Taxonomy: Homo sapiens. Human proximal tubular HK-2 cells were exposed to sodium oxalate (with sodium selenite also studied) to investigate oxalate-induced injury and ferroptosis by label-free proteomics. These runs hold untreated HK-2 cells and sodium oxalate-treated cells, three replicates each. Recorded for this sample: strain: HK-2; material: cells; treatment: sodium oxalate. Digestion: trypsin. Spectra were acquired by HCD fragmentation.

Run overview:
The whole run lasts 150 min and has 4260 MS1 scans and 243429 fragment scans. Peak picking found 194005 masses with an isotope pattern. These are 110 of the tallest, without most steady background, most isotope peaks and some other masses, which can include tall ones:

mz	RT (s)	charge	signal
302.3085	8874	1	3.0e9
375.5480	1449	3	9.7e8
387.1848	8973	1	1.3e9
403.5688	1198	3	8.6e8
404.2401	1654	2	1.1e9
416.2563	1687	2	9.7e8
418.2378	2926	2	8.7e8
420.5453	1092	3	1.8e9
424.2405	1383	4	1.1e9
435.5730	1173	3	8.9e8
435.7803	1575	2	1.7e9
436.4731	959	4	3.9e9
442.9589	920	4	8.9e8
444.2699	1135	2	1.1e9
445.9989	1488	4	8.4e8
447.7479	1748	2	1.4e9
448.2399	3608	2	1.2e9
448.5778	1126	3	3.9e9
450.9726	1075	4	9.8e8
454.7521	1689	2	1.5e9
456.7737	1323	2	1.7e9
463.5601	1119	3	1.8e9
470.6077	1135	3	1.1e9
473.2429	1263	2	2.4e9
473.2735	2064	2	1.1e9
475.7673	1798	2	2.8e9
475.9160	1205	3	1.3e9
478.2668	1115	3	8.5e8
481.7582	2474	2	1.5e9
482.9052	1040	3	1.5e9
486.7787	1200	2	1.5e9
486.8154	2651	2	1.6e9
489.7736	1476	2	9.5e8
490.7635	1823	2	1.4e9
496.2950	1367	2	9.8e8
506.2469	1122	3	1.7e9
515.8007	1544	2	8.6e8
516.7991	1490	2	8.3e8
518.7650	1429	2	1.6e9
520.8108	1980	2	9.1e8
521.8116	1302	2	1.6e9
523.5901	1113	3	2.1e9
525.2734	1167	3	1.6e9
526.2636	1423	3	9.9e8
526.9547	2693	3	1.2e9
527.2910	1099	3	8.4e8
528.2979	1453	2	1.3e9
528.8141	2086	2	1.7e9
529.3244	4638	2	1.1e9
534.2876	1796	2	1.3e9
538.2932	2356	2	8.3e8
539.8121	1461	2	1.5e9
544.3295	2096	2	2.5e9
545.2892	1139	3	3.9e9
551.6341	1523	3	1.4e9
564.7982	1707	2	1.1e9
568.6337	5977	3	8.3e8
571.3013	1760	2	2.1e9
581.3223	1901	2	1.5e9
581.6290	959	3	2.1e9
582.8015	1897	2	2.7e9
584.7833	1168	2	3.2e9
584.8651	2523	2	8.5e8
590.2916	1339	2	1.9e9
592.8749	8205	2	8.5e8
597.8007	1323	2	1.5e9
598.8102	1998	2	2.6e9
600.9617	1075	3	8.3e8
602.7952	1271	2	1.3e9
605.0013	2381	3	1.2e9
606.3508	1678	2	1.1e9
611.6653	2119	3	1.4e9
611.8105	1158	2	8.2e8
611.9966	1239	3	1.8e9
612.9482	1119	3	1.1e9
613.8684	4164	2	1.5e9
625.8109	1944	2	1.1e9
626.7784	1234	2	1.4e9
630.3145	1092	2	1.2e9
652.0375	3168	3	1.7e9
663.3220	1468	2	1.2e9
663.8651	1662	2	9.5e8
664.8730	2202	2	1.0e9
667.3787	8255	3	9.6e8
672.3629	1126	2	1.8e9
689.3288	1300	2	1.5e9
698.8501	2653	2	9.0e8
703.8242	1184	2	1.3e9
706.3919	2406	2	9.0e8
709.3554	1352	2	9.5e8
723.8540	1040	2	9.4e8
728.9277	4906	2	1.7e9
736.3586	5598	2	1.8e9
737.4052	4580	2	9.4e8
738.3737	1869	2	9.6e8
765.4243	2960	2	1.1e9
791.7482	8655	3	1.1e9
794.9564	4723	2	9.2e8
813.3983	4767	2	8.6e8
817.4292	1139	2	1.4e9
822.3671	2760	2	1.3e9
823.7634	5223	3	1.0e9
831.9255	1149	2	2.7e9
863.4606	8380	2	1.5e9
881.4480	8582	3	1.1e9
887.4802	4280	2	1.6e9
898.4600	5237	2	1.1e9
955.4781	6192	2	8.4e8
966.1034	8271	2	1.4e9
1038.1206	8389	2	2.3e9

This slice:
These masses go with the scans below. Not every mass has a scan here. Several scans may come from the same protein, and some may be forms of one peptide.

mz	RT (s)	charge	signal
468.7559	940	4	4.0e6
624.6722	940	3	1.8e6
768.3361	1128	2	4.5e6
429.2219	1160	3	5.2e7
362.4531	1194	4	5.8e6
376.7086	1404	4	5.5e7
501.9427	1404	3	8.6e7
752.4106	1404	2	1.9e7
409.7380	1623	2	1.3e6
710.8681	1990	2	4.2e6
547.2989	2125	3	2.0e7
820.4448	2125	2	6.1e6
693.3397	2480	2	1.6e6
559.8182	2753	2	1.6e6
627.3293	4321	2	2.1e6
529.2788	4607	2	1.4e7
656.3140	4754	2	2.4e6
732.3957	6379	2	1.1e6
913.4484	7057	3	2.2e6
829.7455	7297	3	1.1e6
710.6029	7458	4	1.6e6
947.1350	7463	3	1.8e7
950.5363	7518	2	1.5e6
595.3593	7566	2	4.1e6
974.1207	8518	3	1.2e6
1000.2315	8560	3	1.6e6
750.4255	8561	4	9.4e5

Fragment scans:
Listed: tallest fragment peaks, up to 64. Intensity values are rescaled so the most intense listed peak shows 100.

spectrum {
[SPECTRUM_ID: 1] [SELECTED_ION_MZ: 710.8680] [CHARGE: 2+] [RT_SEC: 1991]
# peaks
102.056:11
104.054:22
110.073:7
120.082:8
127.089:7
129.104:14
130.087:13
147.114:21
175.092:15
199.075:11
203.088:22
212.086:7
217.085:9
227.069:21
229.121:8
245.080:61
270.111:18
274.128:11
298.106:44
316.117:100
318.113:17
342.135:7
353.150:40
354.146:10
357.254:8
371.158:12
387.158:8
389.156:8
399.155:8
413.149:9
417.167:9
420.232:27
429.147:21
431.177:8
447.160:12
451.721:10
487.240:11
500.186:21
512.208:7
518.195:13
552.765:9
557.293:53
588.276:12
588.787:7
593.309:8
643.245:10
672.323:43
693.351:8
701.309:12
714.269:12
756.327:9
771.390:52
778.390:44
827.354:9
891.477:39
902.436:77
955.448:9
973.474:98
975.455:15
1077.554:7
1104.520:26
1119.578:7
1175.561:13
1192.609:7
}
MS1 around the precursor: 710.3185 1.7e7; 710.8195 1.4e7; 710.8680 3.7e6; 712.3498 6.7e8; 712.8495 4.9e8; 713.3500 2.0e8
Annotation: 593.309 (y5), 778.390 (y7 +GQ), 891.477 (y8 +L), 1192.609 (y11 +DSV), 229.121 (b2 +ID), 431.177 (b4 +DS), 1175.561 (y11-NH3)
Assignment: IDDSVLGQTGPYR
Confidence: medium, 80%
Source protein: Mitochondrial import inner membrane translocase subunit TIM44 (TIMM44, O43615), if the peptide is right

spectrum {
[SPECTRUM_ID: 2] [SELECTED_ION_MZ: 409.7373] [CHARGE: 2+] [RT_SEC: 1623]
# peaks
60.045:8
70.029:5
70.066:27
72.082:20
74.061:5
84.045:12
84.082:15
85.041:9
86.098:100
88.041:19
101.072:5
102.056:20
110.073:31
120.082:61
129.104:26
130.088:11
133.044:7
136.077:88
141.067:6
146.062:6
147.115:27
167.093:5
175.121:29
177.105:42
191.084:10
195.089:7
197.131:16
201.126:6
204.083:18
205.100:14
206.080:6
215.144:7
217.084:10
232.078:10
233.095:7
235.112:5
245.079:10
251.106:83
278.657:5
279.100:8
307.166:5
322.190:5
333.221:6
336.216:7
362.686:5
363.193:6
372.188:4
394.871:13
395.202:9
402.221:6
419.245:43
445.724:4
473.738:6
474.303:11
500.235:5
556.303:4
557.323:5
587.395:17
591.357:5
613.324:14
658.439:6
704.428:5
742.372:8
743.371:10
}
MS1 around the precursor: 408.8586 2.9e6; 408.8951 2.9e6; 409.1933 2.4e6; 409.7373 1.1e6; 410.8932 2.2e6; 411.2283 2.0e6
Annotation: no ion series assigned
Assignment: unidentified

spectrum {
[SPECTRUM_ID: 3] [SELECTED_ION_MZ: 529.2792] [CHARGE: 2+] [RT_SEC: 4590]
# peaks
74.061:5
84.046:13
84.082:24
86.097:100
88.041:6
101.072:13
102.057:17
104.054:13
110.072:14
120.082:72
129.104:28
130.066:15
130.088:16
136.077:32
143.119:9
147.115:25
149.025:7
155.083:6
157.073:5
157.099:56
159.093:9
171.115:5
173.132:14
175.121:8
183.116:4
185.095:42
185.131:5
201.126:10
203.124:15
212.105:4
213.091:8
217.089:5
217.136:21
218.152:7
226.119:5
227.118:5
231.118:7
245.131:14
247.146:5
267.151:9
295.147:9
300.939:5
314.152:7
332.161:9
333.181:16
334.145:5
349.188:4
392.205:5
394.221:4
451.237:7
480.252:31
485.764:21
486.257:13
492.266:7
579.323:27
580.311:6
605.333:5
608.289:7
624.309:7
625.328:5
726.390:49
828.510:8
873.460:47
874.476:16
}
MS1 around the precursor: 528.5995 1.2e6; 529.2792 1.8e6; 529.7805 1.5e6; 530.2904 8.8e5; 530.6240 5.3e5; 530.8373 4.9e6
Annotation: 147.115 (y1 +K), 333.181 (y3 +GE), 480.252 (y4 +F), 579.323 (y5 +V), 726.390 (y6 +F), 873.460 (y7 +F), 485.764 (y8(2+) +P), 185.095 (b2 +SP), 332.161 (b3 +F), 129.104 (y1-H2O), 130.088 (y1-NH3), 314.152 (b3-H2O), 157.099 (a2), 217.136 (internal-PF-CO), 245.131 (internal-PF), 247.146 (internal-FV), 267.151 (internal-FF-CO), 295.147 (internal-FF), 334.145 (internal-FGE), 392.205 (internal-PFF), 451.237 (internal-FVFG), 84.046 (imm(E-H2O)), 84.082 (imm(K-NH3)), 102.057 (imm(E)), 120.082 (imm(F))
Assignment: SPFFVFGEK
Confidence: high, 99%
Source protein: ATP-dependent RNA helicase A (DHX9, Q08211)

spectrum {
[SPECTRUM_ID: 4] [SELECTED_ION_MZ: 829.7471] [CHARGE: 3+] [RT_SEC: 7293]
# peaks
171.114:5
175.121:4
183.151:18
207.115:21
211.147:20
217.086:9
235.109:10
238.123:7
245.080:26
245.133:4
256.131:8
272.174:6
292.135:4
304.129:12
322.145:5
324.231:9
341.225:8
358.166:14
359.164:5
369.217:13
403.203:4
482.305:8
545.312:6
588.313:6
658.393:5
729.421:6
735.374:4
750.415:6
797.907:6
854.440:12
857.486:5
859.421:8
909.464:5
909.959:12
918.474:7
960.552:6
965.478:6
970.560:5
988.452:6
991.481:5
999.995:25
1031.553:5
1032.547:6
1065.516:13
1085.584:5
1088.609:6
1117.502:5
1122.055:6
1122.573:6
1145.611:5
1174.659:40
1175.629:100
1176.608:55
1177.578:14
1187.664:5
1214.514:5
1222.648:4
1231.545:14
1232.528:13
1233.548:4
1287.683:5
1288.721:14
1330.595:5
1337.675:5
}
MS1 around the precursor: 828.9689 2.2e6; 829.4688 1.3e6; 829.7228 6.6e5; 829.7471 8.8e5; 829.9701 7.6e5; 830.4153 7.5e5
Annotation: 175.121 (y1 +R), 545.312 (y4 +LQE), 658.393 (y5 +I), 729.421 (y6 +A), 857.486 (y7 +Q), 970.560 (y8 +L), 1085.584 (y9 +D), 1222.648 (y10 +H), 1337.675 (y11 +D), 797.907 (y13(2+) +EQ), 854.440 (y14(2+) +L), 918.474 (y15(2+) +Q), 999.995 (y16(2+) +Y), 1065.516 (y17(2+) +M), 1122.055 (y18(2+) +L), 245.080 (b2 +N[+0.9840]E), 358.166 (b3 +L), 909.464 (y15-H2O(2+)), 909.959 (y15-NH3(2+)), 991.481 (y16-NH3(2+)), 1177.578 (y19-H2O(2+)), 217.086 (a2)
Assignment: N[+0.9840]ELMYQLEQDHDLQAILQER
Confidence: fairly high, 95%
Source protein: ATP-dependent RNA helicase A (DHX9, Q08211)

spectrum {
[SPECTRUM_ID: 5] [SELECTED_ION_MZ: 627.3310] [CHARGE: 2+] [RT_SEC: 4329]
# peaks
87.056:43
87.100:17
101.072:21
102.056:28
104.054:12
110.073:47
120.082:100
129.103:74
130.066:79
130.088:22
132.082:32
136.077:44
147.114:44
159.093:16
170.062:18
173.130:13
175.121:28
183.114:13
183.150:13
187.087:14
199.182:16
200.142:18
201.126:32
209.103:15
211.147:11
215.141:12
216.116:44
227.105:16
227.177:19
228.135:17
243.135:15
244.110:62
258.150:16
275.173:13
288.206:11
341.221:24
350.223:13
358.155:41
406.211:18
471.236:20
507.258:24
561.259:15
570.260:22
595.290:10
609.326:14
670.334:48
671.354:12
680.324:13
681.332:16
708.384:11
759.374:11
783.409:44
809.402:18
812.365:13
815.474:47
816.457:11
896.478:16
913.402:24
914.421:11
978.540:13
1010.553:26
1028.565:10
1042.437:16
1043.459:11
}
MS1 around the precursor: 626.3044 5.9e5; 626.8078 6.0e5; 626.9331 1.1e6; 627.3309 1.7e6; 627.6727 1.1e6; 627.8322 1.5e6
Annotation: 147.114 (y1 +K), 275.173 (y2 +Q), 406.211 (y3 +M), 507.258 (y4 +T), 670.334 (y5 +Y), 783.409 (y6 +I), 896.478 (y7 +L), 1010.553 (y8 +N), 244.110 (b2 +GW), 358.155 (b3 +N), 471.236 (b4 +L), 129.103 (y1-H2O), 130.088 (y1-NH3), 258.150 (y2-NH3), 216.116 (a2), 341.221 (internal-NLI), 87.056 (imm(N)), 101.072 (imm(Q)), 104.054 (imm(M)), 136.077 (imm(Y)), 159.093 (imm(W))
Assignment: GWNLIYTMQK
Confidence: high, 99%
Source protein: ATP-dependent RNA helicase A (DHX9, Q08211)

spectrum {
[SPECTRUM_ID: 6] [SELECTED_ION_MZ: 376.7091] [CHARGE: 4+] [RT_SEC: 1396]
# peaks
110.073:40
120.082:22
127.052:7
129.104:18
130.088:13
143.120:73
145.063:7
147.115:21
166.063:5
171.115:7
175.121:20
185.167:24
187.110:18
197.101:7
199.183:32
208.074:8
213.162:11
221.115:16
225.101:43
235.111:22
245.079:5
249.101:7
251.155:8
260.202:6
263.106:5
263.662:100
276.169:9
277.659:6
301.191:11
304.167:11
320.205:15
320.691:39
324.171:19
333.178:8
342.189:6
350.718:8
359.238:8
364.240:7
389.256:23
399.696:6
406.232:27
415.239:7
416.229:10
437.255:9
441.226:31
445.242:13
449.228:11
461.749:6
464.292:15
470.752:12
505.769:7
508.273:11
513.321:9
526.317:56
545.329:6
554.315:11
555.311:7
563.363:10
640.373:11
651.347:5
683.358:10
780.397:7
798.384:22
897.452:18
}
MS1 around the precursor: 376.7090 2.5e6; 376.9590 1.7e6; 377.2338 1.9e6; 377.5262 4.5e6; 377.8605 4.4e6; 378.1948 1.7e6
Annotation: 175.121 (y1 +R), 304.167 (y2 +E), 441.226 (y3 +H), 221.115 (y3(2+)), 554.315 (y4 +I), 277.659 (y4(2+)), 683.358 (y5 +E), 798.384 (y6 +D), 399.696 (y6(2+)), 897.452 (y7 +V), 449.228 (y7(2+)), 505.769 (y8(2+) +I), 555.311 (y9(2+) +V), 416.229 (y10(3+) +H), 445.242 (y11(3+) +S), 171.115 (b2 +GI), 333.178 (y5-H2O(2+)), 143.120 (a2), 324.171 (internal-SHV), 437.255 (internal-ISHV), 110.073 (imm(H))
Assignment: GISHVIVDEIHER
Confidence: high, 99%
Source protein: ATP-dependent RNA helicase A (DHX9, Q08211)

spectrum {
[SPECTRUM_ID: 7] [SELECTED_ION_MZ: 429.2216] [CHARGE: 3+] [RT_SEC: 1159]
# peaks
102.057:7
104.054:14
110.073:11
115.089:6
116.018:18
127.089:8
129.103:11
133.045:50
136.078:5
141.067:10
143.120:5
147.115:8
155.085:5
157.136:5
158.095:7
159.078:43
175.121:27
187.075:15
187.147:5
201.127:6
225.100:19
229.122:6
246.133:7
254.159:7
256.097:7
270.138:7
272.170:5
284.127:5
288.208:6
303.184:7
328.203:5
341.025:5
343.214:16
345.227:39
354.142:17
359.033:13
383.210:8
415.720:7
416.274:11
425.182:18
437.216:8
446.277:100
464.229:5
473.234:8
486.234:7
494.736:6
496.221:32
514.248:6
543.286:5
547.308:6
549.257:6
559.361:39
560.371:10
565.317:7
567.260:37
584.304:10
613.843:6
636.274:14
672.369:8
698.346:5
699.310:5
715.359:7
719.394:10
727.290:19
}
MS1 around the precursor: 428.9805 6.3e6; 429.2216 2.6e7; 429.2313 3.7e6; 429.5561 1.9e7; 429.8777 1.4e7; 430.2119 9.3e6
Annotation: 175.121 (y1 +R), 288.208 (y2 +L), 345.227 (y3 +G), 446.277 (y4 +T), 559.361 (y5 +I), 719.394 (y6 +C[+57.0215]), 225.100 (b2 +SH), 354.142 (b3 +E), 425.182 (b4 +A), 496.221 (b5 +A), 567.260 (b6 +A), 727.290 (b7 +C[+57.0215]), 158.095 (y1-NH3), 328.203 (y3-NH3), 141.067 (internal-TG-H2O), 159.078 (internal-TG), 102.057 (imm(E)), 110.073 (imm(H)), 133.045 (imm(C(cam)))
Assignment: SHEAAAC[+57.0215]ITGLR
Confidence: high, 99%
Source protein: ATP-dependent RNA helicase A (DHX9, Q08211)

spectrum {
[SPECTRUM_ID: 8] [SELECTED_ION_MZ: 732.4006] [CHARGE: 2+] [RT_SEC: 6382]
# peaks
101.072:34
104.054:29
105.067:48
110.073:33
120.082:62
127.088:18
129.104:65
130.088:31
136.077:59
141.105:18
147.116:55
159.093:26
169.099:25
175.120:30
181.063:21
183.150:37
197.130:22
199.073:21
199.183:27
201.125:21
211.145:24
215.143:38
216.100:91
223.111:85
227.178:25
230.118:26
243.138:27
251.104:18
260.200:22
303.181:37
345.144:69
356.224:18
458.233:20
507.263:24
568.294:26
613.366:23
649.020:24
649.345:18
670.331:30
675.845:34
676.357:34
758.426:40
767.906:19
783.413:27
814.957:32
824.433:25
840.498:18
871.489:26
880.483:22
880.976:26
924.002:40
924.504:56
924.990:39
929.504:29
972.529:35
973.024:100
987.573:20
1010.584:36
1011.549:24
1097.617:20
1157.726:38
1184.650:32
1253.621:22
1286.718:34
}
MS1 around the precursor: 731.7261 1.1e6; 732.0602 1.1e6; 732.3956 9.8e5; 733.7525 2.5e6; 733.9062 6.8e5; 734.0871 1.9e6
Relative to scan 5, the neutral mass is about 210.14 Da heavier. Shared peaks include that scan's y1, y4, y5 and y6. Shifted by that mass: scan 5's b3 to 568.294 (b5 here).
Annotation: 147.116 (y1 +K), 507.263 (y4 +TMQ), 670.331 (y5 +Y), 783.413 (y6 +I), 1253.621 (y10), 675.845 (y11(2+) +P), 211.145 (b2 +LP), 568.294 (b5 +GWN), 129.104 (y1-H2O), 130.088 (y1-NH3), 183.150 (a2), 101.072 (imm(Q)), 104.054 (imm(M)), 136.077 (imm(Y)), 159.093 (imm(W))
Assignment: LPGWNLIYTMQK
Confidence: high, 99%
Source protein: ATP-dependent RNA helicase A (DHX9, Q08211)

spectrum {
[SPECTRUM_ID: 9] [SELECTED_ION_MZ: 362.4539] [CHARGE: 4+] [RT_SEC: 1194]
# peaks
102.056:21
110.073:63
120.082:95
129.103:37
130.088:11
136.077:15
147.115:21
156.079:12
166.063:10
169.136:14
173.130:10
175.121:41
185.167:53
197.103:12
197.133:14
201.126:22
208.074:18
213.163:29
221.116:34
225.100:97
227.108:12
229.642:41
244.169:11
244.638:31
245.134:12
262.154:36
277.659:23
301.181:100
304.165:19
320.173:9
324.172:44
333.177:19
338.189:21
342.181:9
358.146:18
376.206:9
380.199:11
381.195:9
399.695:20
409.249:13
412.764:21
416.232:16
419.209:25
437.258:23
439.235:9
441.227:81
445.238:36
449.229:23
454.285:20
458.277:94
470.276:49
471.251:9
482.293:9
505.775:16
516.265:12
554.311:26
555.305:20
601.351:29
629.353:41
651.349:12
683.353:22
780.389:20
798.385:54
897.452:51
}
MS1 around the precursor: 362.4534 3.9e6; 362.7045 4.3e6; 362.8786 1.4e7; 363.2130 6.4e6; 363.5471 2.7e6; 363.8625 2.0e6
Relative to scan 6, this peptide measures about 57.02 Da lighter. Recurring here: scan 6's y6, y6(2+), y7, y7(2+), y8(2+), y9(2+), y10(3+) and y11(3+).
Annotation: 175.121 (y1 +R), 304.165 (y2 +E), 441.227 (y3 +H), 221.116 (y3(2+)), 554.311 (y4 +I), 277.659 (y4(2+)), 683.353 (y5 +E), 342.181 (y5(2+)), 798.385 (y6 +D), 399.695 (y6(2+)), 897.452 (y7 +V), 449.229 (y7(2+)), 505.775 (y8(2+) +I), 555.305 (y9(2+) +V), 416.232 (y10(3+) +H), 445.238 (y11(3+) +S), 201.126 (b2 +IS), 338.189 (b3 +H), 437.258 (b4 +V), 333.177 (y5-H2O(2+)), 320.173 (b3-H2O), 173.130 (a2), 324.172 (internal-SHV), 380.199 (internal-EIH), 102.056 (imm(E)), 110.073 (imm(H))
Assignment: ISHVIVDEIHER
Confidence: high, 99%
Source protein: ATP-dependent RNA helicase A (DHX9, Q08211)

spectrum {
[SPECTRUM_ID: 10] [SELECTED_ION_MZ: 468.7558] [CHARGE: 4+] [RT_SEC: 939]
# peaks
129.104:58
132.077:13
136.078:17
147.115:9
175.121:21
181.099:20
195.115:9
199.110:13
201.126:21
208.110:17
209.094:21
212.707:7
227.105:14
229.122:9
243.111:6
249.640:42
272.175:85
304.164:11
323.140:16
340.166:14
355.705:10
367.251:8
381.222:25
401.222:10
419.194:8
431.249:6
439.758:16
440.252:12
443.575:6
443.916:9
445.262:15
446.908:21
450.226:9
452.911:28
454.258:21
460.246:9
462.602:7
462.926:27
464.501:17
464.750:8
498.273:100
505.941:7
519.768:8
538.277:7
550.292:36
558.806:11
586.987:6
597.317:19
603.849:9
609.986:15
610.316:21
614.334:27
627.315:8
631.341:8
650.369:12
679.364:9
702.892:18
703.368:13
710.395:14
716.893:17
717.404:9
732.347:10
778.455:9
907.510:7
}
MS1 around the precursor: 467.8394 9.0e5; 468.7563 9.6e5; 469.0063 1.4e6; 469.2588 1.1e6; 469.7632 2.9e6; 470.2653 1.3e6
Annotation: 175.121 (y1 +R), 272.175 (y2 +P), 401.222 (y3 +E), 498.273 (y4 +P), 249.640 (y4(2+)), 627.315 (y5 +E), 519.768 (y9(2+)), 702.892 (y12(2+) +PLR), 340.166 (b3 +QPN), 208.110 (b2-H2O), 209.094 (b2-NH3), 323.140 (b3-NH3), 550.292 (b10-H2O(2+)), 464.501 (precursor-NH3(4+)), 367.251 (internal-PLR), 650.369 (internal-PLRPAD), 464.750 (precursor-NH3(4+)+i)
Assignment: QPNQPLRPADKEPEPR
Confidence: high, 99%
Source protein: RNA-binding protein 6 (RBM6, P78332)

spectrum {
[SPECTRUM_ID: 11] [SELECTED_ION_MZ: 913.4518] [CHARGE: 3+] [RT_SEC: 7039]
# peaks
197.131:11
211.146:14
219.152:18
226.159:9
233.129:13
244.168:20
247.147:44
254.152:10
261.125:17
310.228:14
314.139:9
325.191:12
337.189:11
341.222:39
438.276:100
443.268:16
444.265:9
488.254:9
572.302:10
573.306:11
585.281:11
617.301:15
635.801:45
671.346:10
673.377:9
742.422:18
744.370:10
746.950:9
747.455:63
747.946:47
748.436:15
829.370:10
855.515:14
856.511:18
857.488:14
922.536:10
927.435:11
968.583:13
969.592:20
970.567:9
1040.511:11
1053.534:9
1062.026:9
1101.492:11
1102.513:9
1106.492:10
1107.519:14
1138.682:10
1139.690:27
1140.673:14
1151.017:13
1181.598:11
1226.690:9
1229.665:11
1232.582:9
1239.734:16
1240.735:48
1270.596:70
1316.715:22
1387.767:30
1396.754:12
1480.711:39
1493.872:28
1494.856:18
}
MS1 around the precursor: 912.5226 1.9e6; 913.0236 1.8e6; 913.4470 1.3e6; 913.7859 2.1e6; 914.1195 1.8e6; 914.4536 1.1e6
Annotation: 244.168 (y2 +PK), 341.222 (y3 +P), 438.276 (y4 +P), 922.536 (y8), 1053.534 (y9 +M), 1181.598 (y10 +Q), 261.125 (b2 +YP), 488.254 (b4 +VQ), 617.301 (b5 +E), 927.435 (b7 +YF), 1040.511 (b8 +L), 1101.492 (b17(2+)), 1151.017 (b18(2+) +V), 226.159 (y2-H2O), 233.129 (a2), 325.191 (internal-PVQ)
Assignment: YPVQEYFLEDC[+57.0215]IQMTHFVPPPK
Confidence: high, 99%
Source protein: ATP-dependent RNA helicase A (DHX9, Q08211)

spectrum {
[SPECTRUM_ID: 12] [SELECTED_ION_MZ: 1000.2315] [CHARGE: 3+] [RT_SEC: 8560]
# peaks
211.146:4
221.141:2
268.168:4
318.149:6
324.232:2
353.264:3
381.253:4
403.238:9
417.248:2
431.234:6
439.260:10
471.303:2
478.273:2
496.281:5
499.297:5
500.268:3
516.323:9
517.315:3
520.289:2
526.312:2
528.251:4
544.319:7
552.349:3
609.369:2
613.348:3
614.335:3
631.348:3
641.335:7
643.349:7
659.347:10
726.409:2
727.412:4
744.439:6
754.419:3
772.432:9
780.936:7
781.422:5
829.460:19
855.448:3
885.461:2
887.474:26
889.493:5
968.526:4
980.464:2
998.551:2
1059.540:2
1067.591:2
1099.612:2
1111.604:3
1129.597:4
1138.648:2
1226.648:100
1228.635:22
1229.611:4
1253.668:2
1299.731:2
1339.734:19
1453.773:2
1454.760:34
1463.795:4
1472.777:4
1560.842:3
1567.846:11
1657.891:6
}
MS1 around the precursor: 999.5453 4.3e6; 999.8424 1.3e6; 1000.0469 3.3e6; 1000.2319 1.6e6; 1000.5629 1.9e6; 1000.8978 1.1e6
Annotation: 526.312 (y4), 855.448 (y7 +EAE), 968.526 (y8 +I), 1067.591 (y9 +V), 1138.648 (y10 +A), 1253.668 (y11 +D), 1463.795 (y13 +PL), 1560.842 (y14 +P), 780.936 (y14(2+)), 1657.891 (y15 +P), 829.460 (y15(2+)), 1099.612 (b11), 885.461 (y16-NH3(2+)), 1228.635 (b24-NH3(2+))
Assignment: LGGIGQFLAK[+43.0058]AIEPPPLDAVIEAEHTLR
Confidence: very low, 30%
Not ruled out: [+43.0058]-LGGIGQFLAKAIEPPPLDAVIEAEHTLR (very low, 5%)
Source protein: ATP-dependent RNA helicase A (DHX9, Q08211), if the peptide is right

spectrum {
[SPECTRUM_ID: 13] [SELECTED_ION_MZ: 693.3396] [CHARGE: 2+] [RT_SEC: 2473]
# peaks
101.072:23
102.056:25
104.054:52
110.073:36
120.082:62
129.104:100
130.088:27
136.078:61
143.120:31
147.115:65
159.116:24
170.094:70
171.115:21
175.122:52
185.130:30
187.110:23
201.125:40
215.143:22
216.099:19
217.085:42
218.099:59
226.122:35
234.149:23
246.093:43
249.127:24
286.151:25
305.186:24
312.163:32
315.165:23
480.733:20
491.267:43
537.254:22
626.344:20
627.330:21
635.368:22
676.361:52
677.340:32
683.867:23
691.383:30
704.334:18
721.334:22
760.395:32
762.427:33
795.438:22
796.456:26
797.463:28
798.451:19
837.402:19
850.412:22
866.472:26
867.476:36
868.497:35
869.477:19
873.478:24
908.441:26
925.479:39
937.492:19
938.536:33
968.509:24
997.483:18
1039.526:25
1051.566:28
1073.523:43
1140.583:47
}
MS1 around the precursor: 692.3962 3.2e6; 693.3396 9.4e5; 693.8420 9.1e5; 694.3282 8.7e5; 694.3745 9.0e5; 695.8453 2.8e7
Annotation: 147.115 (y1 +K), 234.149 (y2 +S), 305.186 (y3 +A), 491.267 (y4 +W), 691.383 (y6 +TV), 762.427 (y7 +A), 925.479 (y8 +Y), 1039.526 (y9 +N), 1140.583 (y10 +T), 246.093 (b2 +NM), 129.104 (y1-H2O), 130.088 (y1-NH3), 218.099 (a2), 104.054 (imm(M)), 136.078 (imm(Y))
Assignment: NMTNYATVWASK
Confidence: high, 99%
Source protein: ATP-dependent RNA helicase A (DHX9, Q08211)

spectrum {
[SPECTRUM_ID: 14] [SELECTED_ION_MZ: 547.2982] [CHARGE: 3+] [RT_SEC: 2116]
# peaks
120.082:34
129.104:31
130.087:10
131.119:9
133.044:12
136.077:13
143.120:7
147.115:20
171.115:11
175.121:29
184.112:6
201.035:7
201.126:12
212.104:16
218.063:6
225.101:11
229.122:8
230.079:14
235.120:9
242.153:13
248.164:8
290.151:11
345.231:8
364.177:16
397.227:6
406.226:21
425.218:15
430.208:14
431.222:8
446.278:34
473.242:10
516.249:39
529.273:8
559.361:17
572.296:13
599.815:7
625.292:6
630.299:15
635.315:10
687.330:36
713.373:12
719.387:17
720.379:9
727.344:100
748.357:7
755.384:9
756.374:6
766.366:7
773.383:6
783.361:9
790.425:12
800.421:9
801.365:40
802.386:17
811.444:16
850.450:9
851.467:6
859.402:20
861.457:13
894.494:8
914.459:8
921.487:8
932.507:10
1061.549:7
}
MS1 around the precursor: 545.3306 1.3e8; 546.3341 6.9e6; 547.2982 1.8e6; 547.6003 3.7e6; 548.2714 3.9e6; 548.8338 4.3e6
Relative to scan 7, this peptide measures about 354.23 Da heavier. Shared peaks include scan 7's y1, y3, y4, y5 and y6. Shifted by that mass: that scan's b5 to 850.450 (b8 here), b6 to 921.487 (b9 here).
Annotation: 175.121 (y1 +R), 345.231 (y3 +GL), 446.278 (y4 +T), 559.361 (y5 +I), 719.387 (y6 +C[+57.0215]), 790.425 (y7 +A), 861.457 (y8 +A), 932.507 (y9 +A), 1061.549 (y10 +E), 599.815 (y11(2+) +H), 242.153 (b2 +LQ), 850.450 (b8), 921.487 (b9 +A), 773.383 (y7-NH3), 755.384 (y14-NH3(2+)), 133.044 (imm(C(cam)))
Assignment: LQISHEAAAC[+57.0215]ITGLR
Confidence: high, 99%
Source protein: ATP-dependent RNA helicase A (DHX9, Q08211)
Likely also present: HSTVFDNLPNPEDR (3+, m/z 547.60): 225.101 (b2), 290.151 (y2), 425.218 (b4), 516.249 (y4), 727.344 (y6), 801.365 (b7)

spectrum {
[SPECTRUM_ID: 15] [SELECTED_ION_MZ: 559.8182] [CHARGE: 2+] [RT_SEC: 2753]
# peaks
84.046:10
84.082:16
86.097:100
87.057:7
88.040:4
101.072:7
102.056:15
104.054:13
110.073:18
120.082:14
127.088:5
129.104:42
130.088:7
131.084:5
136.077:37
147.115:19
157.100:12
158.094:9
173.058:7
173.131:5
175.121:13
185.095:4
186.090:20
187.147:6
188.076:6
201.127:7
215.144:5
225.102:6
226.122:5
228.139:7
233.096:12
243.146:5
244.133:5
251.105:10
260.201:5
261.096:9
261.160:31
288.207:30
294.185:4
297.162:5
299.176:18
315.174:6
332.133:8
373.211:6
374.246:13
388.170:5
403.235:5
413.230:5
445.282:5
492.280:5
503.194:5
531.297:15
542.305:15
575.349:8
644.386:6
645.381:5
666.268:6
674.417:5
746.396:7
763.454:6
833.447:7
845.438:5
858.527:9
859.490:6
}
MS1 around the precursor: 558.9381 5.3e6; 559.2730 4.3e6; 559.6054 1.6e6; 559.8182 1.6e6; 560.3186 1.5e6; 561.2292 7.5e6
Annotation: 147.115 (y1 +K), 575.349 (y5), 674.417 (y6 +V), 261.096 (b2 +ME), 332.133 (b3 +A), 129.104 (y1-H2O), 130.088 (y1-NH3), 233.096 (a2), 84.046 (imm(E-H2O)), 84.082 (imm(K-NH3)), 86.097 (imm(L/I)), 102.056 (imm(E)), 104.054 (imm(M))
Assignment: MEALVVEVTK
Confidence: fairly high, 85%
Source protein: ATP-dependent RNA helicase A (DHX9, Q08211)

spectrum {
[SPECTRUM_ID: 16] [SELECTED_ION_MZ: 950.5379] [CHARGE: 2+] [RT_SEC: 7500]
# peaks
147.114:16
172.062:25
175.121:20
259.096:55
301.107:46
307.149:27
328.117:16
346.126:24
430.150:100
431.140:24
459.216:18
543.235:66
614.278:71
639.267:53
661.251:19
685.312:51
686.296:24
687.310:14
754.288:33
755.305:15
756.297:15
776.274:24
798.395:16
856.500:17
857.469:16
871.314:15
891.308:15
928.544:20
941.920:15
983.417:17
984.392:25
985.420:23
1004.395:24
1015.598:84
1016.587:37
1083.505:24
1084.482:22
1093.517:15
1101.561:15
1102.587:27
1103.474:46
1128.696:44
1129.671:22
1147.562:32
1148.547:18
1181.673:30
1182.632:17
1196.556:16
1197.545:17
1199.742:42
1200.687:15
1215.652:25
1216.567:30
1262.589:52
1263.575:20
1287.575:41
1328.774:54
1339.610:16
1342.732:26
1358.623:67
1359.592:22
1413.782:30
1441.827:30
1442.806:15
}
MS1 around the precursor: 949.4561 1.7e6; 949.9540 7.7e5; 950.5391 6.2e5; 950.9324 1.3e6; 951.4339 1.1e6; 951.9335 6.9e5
Annotation: 175.121 (y1 +R), 928.544 (y8), 1015.598 (y9 +S), 1128.696 (y10 +I), 1199.742 (y11 +A), 1328.774 (y12 +E), 1441.827 (y13 +L), 346.126 (b3 +ESE), 459.216 (b4 +I), 328.117 (b3-H2O), 1083.505 (b10-NH3), 1196.556 (b11-H2O), 1197.545 (b11-NH3)
Assignment: ESEILEAISQNSVVIIR
Confidence: medium, 75%
Source protein: ATP-dependent RNA helicase A (DHX9, Q08211), if the peptide is right

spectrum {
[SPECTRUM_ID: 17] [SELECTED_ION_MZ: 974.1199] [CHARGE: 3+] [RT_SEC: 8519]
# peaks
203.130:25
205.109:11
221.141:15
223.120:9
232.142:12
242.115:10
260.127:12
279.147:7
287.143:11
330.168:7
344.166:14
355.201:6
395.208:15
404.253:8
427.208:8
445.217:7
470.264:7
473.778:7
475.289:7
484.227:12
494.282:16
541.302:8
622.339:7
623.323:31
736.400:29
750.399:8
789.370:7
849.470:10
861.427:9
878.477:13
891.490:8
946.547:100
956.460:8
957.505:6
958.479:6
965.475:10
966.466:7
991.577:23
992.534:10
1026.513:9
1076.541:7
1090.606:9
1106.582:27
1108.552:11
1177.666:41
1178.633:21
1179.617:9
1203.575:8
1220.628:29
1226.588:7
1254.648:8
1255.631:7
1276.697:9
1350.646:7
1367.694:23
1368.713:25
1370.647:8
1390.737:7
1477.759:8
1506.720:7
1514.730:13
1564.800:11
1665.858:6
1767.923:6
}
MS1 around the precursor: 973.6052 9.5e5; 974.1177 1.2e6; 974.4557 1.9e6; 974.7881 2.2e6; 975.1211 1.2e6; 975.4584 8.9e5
Annotation: 232.142 (y2 +GR), 395.208 (y3 +Y), 494.282 (y4 +V), 623.323 (y5 +E), 736.400 (y6 +I), 946.547 (y8 +PI), 473.778 (y8(2+)), 1106.582 (y9 +C[+57.0215]), 1220.628 (y10 +N), 1367.694 (y11 +F), 260.127 (b3 +SAT), 242.115 (b3-H2O), 355.201 (b4-H2O), 330.168 (internal-TID)
Assignment: SATIDTSMFC[+57.0215]EYFFNC[+57.0215]PIIEVYGR
Confidence: high, 99%
Source protein: ATP-dependent RNA helicase A (DHX9, Q08211)

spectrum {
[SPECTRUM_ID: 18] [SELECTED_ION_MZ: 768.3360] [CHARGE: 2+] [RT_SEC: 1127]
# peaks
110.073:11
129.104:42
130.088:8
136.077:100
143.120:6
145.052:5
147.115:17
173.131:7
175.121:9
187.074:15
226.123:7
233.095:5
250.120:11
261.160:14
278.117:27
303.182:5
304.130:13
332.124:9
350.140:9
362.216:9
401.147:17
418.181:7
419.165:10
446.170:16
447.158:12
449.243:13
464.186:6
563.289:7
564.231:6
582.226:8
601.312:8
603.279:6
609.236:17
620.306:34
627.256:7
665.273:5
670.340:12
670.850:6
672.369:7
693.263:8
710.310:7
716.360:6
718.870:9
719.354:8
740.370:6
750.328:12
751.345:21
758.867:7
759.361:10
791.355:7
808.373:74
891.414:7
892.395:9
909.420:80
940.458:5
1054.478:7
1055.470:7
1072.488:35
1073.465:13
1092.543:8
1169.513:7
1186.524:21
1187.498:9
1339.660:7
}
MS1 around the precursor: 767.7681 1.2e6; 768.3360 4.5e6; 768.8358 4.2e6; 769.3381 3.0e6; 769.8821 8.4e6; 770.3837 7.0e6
Annotation: 147.115 (y1 +K), 261.160 (y2 +N), 449.243 (y4 +ST), 563.289 (y5 +N), 620.306 (y6 +G), 751.345 (y7 +M), 808.373 (y8 +G), 909.420 (y9 +T), 1072.488 (y10 +Y), 1186.524 (y11 +N), 187.074 (b2 +EG), 350.140 (b3 +Y), 464.186 (b4 +N), 627.256 (b5 +Y), 129.104 (y1-H2O), 130.088 (y1-NH3), 603.279 (y6-NH3), 791.355 (y8-NH3), 891.414 (y9-H2O), 892.395 (y9-NH3), 1054.478 (y10-H2O), 1055.470 (y10-NH3), 1169.513 (y11-NH3), 332.124 (b3-H2O), 446.170 (b4-H2O), 447.158 (b4-NH3), 609.236 (b5-H2O), 250.120 (internal-YN-CO), 278.117 (internal-YN), 136.077 (imm(Y))
Assignment: EGYNYTGMGNSTNK
Confidence: high, 99%
Source protein: ATP-dependent RNA helicase A (DHX9, Q08211)

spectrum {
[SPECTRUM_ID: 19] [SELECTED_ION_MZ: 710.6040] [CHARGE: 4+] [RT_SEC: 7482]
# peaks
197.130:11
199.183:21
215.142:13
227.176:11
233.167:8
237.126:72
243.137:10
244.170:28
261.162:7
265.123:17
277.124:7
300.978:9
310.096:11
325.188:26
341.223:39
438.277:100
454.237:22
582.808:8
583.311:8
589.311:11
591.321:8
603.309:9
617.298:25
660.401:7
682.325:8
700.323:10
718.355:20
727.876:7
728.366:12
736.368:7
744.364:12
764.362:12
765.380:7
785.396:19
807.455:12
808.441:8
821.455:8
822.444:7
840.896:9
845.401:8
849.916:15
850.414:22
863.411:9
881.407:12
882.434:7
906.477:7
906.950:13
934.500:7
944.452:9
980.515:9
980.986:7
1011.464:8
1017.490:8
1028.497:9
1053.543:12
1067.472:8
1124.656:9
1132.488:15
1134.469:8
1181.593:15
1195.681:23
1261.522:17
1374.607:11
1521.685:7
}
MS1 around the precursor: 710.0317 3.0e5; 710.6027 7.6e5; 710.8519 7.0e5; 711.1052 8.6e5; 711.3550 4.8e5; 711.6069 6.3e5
Relative to scan 11, the neutral mass is about 101.05 Da heavier. The peaks in common include scan 11's y2, y3, y4 and y9. Shifted by that mass: that scan's b4 to 589.311 (b5 here), b5 to 718.355 (b6 here), b7 to 1028.497 (b8 here).
Annotation: 244.170 (y2 +PK), 341.223 (y3 +P), 438.277 (y4 +P), 1053.543 (y9), 591.321 (y10(2+) +Q), 727.876 (y12(2+) +C[+57.0215]I), 785.396 (y13(2+) +D), 849.916 (y14(2+) +E), 265.123 (b2 +TY), 589.311 (b5 +PVQ), 718.355 (b6 +E), 881.407 (b7 +Y), 1028.497 (b8 +F), 582.808 (y10-NH3(2+)), 840.896 (y14-H2O(2+)), 700.323 (b6-H2O), 863.411 (b7-H2O), 1011.464 (b8-NH3), 237.126 (a2), 197.130 (internal-PV), 215.142 (internal-LE-CO), 233.167 (internal-FL-CO), 243.137 (internal-LE), 261.162 (internal-FL), 454.237 (internal-PVQE), 617.298 (internal-PVQEY), 583.311 (y10-NH3(2+)+i), 850.414 (y14(2+)+i)
Assignment: TYPVQEYFLEDC[+57.0215]IQMTHFVPPPK
Confidence: high, 99%
Source protein: ATP-dependent RNA helicase A (DHX9, Q08211)

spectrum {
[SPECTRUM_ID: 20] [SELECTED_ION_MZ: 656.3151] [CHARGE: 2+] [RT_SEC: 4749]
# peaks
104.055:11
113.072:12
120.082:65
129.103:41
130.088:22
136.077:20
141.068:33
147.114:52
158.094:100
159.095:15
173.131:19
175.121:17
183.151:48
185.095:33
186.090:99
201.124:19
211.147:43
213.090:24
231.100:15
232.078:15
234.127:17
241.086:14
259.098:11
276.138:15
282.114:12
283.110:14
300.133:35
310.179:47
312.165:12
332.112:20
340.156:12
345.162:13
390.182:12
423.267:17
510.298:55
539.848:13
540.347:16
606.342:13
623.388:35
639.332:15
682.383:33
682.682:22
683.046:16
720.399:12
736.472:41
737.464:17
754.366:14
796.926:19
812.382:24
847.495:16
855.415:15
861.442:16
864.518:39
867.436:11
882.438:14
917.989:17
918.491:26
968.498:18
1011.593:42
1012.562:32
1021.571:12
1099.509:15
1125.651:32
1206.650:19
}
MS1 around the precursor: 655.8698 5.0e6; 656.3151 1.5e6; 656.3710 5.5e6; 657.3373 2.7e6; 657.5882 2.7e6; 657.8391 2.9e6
Annotation: no ion series assigned
Assignment: unidentified

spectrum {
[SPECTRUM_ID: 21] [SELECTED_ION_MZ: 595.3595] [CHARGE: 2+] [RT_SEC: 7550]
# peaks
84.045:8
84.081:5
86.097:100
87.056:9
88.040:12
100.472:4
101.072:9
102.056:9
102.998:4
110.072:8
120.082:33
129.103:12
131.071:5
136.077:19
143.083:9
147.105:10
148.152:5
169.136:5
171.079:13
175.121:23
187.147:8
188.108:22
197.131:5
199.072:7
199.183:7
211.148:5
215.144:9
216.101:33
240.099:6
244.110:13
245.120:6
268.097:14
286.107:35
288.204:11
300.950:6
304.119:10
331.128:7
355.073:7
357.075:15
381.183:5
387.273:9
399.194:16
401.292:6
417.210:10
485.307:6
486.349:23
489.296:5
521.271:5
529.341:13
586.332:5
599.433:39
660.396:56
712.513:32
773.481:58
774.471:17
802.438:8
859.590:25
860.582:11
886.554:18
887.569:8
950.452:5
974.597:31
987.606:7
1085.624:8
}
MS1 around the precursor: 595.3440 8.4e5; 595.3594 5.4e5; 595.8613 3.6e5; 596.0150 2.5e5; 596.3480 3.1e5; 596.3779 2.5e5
Annotation: 175.121 (y1 +R), 288.204 (y2 +L), 387.273 (y3 +V), 486.349 (y4 +V), 599.433 (y5 +L), 712.513 (y6 +L), 859.590 (y7 +F), 974.597 (y8 +D), 216.101 (b2 +NT), 331.128 (b3 +D), 199.072 (b2-NH3), 87.056 (a1), 188.108 (a2), 86.097 (imm(L/I)), 88.040 (imm(D)), 120.082 (imm(F))
Assignment: NTDFLLVVLR
Confidence: high, 99%
Source protein: ATP-dependent RNA helicase A (DHX9, Q08211)

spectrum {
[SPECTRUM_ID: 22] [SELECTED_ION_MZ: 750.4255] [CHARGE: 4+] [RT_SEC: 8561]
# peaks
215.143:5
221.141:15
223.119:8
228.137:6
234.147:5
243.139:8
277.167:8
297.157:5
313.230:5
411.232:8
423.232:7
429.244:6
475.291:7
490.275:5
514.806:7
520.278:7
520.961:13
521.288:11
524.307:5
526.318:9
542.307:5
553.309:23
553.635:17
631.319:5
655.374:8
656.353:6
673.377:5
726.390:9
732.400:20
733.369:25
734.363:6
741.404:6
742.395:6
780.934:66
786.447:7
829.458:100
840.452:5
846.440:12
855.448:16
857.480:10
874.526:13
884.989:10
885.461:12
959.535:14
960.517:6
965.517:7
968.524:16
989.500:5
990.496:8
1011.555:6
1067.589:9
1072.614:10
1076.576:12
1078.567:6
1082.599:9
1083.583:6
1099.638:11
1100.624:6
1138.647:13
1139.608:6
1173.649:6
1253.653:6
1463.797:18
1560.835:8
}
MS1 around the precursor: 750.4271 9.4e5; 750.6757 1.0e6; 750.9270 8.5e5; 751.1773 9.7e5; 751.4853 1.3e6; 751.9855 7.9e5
Annotation: 526.318 (y4), 726.390 (y6 +AE), 855.448 (y7 +E), 968.524 (y8 +I), 1067.589 (y9 +V), 1138.647 (y10 +A), 1253.653 (y11 +D), 1463.797 (y13 +PL), 732.400 (y13(2+)), 1560.835 (y14 +P), 780.934 (y14(2+)), 520.961 (y14(3+)), 829.458 (y15(2+) +P), 553.309 (y15(3+)), 228.137 (b3 +LGG), 673.377 (b7), 786.447 (b8 +L), 857.480 (b9 +A), 514.806 (b10(2+) +K[+43.0058]), 1099.638 (b11 +A), 1072.614 (b21(2+)), 884.989 (y16-H2O(2+)), 885.461 (y16-NH3(2+)), 655.374 (b7-H2O), 656.353 (b7-NH3), 840.452 (b9-NH3), 1011.555 (b10-NH3), 1082.599 (b11-NH3), 215.143 (internal-TL), 520.278 (internal-PPPLD)
Assignment: LGGIGQFLAK[+43.0058]AIEPPPLDAVIEAEHTLR
Confidence: fairly high, 85%
Source protein: ATP-dependent RNA helicase A (DHX9, Q08211)

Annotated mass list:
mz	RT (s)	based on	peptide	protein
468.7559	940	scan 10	QPNQPLRPADKEPEPR	RBM6
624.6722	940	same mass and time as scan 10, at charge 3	QPNQPLRPADKEPEPR	RBM6
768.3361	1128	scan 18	EGYNYTGMGNSTNK	DHX9
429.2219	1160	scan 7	SHEAAAC[+57.0215]ITGLR	DHX9
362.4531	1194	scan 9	ISHVIVDEIHER	DHX9
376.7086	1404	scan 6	GISHVIVDEIHER	DHX9
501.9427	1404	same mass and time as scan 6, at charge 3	GISHVIVDEIHER	DHX9
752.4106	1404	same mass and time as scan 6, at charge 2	GISHVIVDEIHER	DHX9
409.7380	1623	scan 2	unknown	-
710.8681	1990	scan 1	IDDSVLGQTGPYR (uncertain)	TIMM44, if the peptide is right
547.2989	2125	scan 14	LQISHEAAAC[+57.0215]ITGLR	DHX9
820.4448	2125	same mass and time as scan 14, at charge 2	LQISHEAAAC[+57.0215]ITGLR	DHX9
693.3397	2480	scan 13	NMTNYATVWASK	DHX9
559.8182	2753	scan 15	MEALVVEVTK	DHX9
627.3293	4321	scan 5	GWNLIYTMQK	DHX9
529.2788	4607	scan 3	SPFFVFGEK	DHX9
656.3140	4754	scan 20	unknown	-
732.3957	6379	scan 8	LPGWNLIYTMQK	DHX9
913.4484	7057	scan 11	YPVQEYFLEDC[+57.0215]IQMTHFVPPPK	DHX9
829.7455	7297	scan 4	N[+0.9840]ELMYQLEQDHDLQAILQER	DHX9
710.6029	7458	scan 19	TYPVQEYFLEDC[+57.0215]IQMTHFVPPPK	DHX9
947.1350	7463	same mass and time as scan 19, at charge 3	TYPVQEYFLEDC[+57.0215]IQMTHFVPPPK	DHX9
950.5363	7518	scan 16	ESEILEAISQNSVVIIR (uncertain)	DHX9, if the peptide is right
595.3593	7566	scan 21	NTDFLLVVLR	DHX9
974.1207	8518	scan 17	SATIDTSMFC[+57.0215]EYFFNC[+57.0215]PIIEVYGR	DHX9
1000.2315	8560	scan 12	LGGIGQFLAK[+43.0058]AIEPPPLDAVIEAEHTLR (only a guess)	DHX9, if the peptide is right
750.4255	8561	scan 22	LGGIGQFLAK[+43.0058]AIEPPPLDAVIEAEHTLR	DHX9

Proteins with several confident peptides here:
- Scans 3, 4, 5, 6, 7, 8, 9, 11, 13, 14, 15, 17, 18, 19, 21 and 22: 16 peptides of ATP-dependent RNA helicase A (DHX9, Q08211). These scans cover residues 41-54, 366-385, 504-516, 519-528, 543-589, 657-668, 744-755, 810-837, 1040-1048, 1090-1104 and 1107-1116 of its 1270 residues. Scans 12 and 16 may belong here too.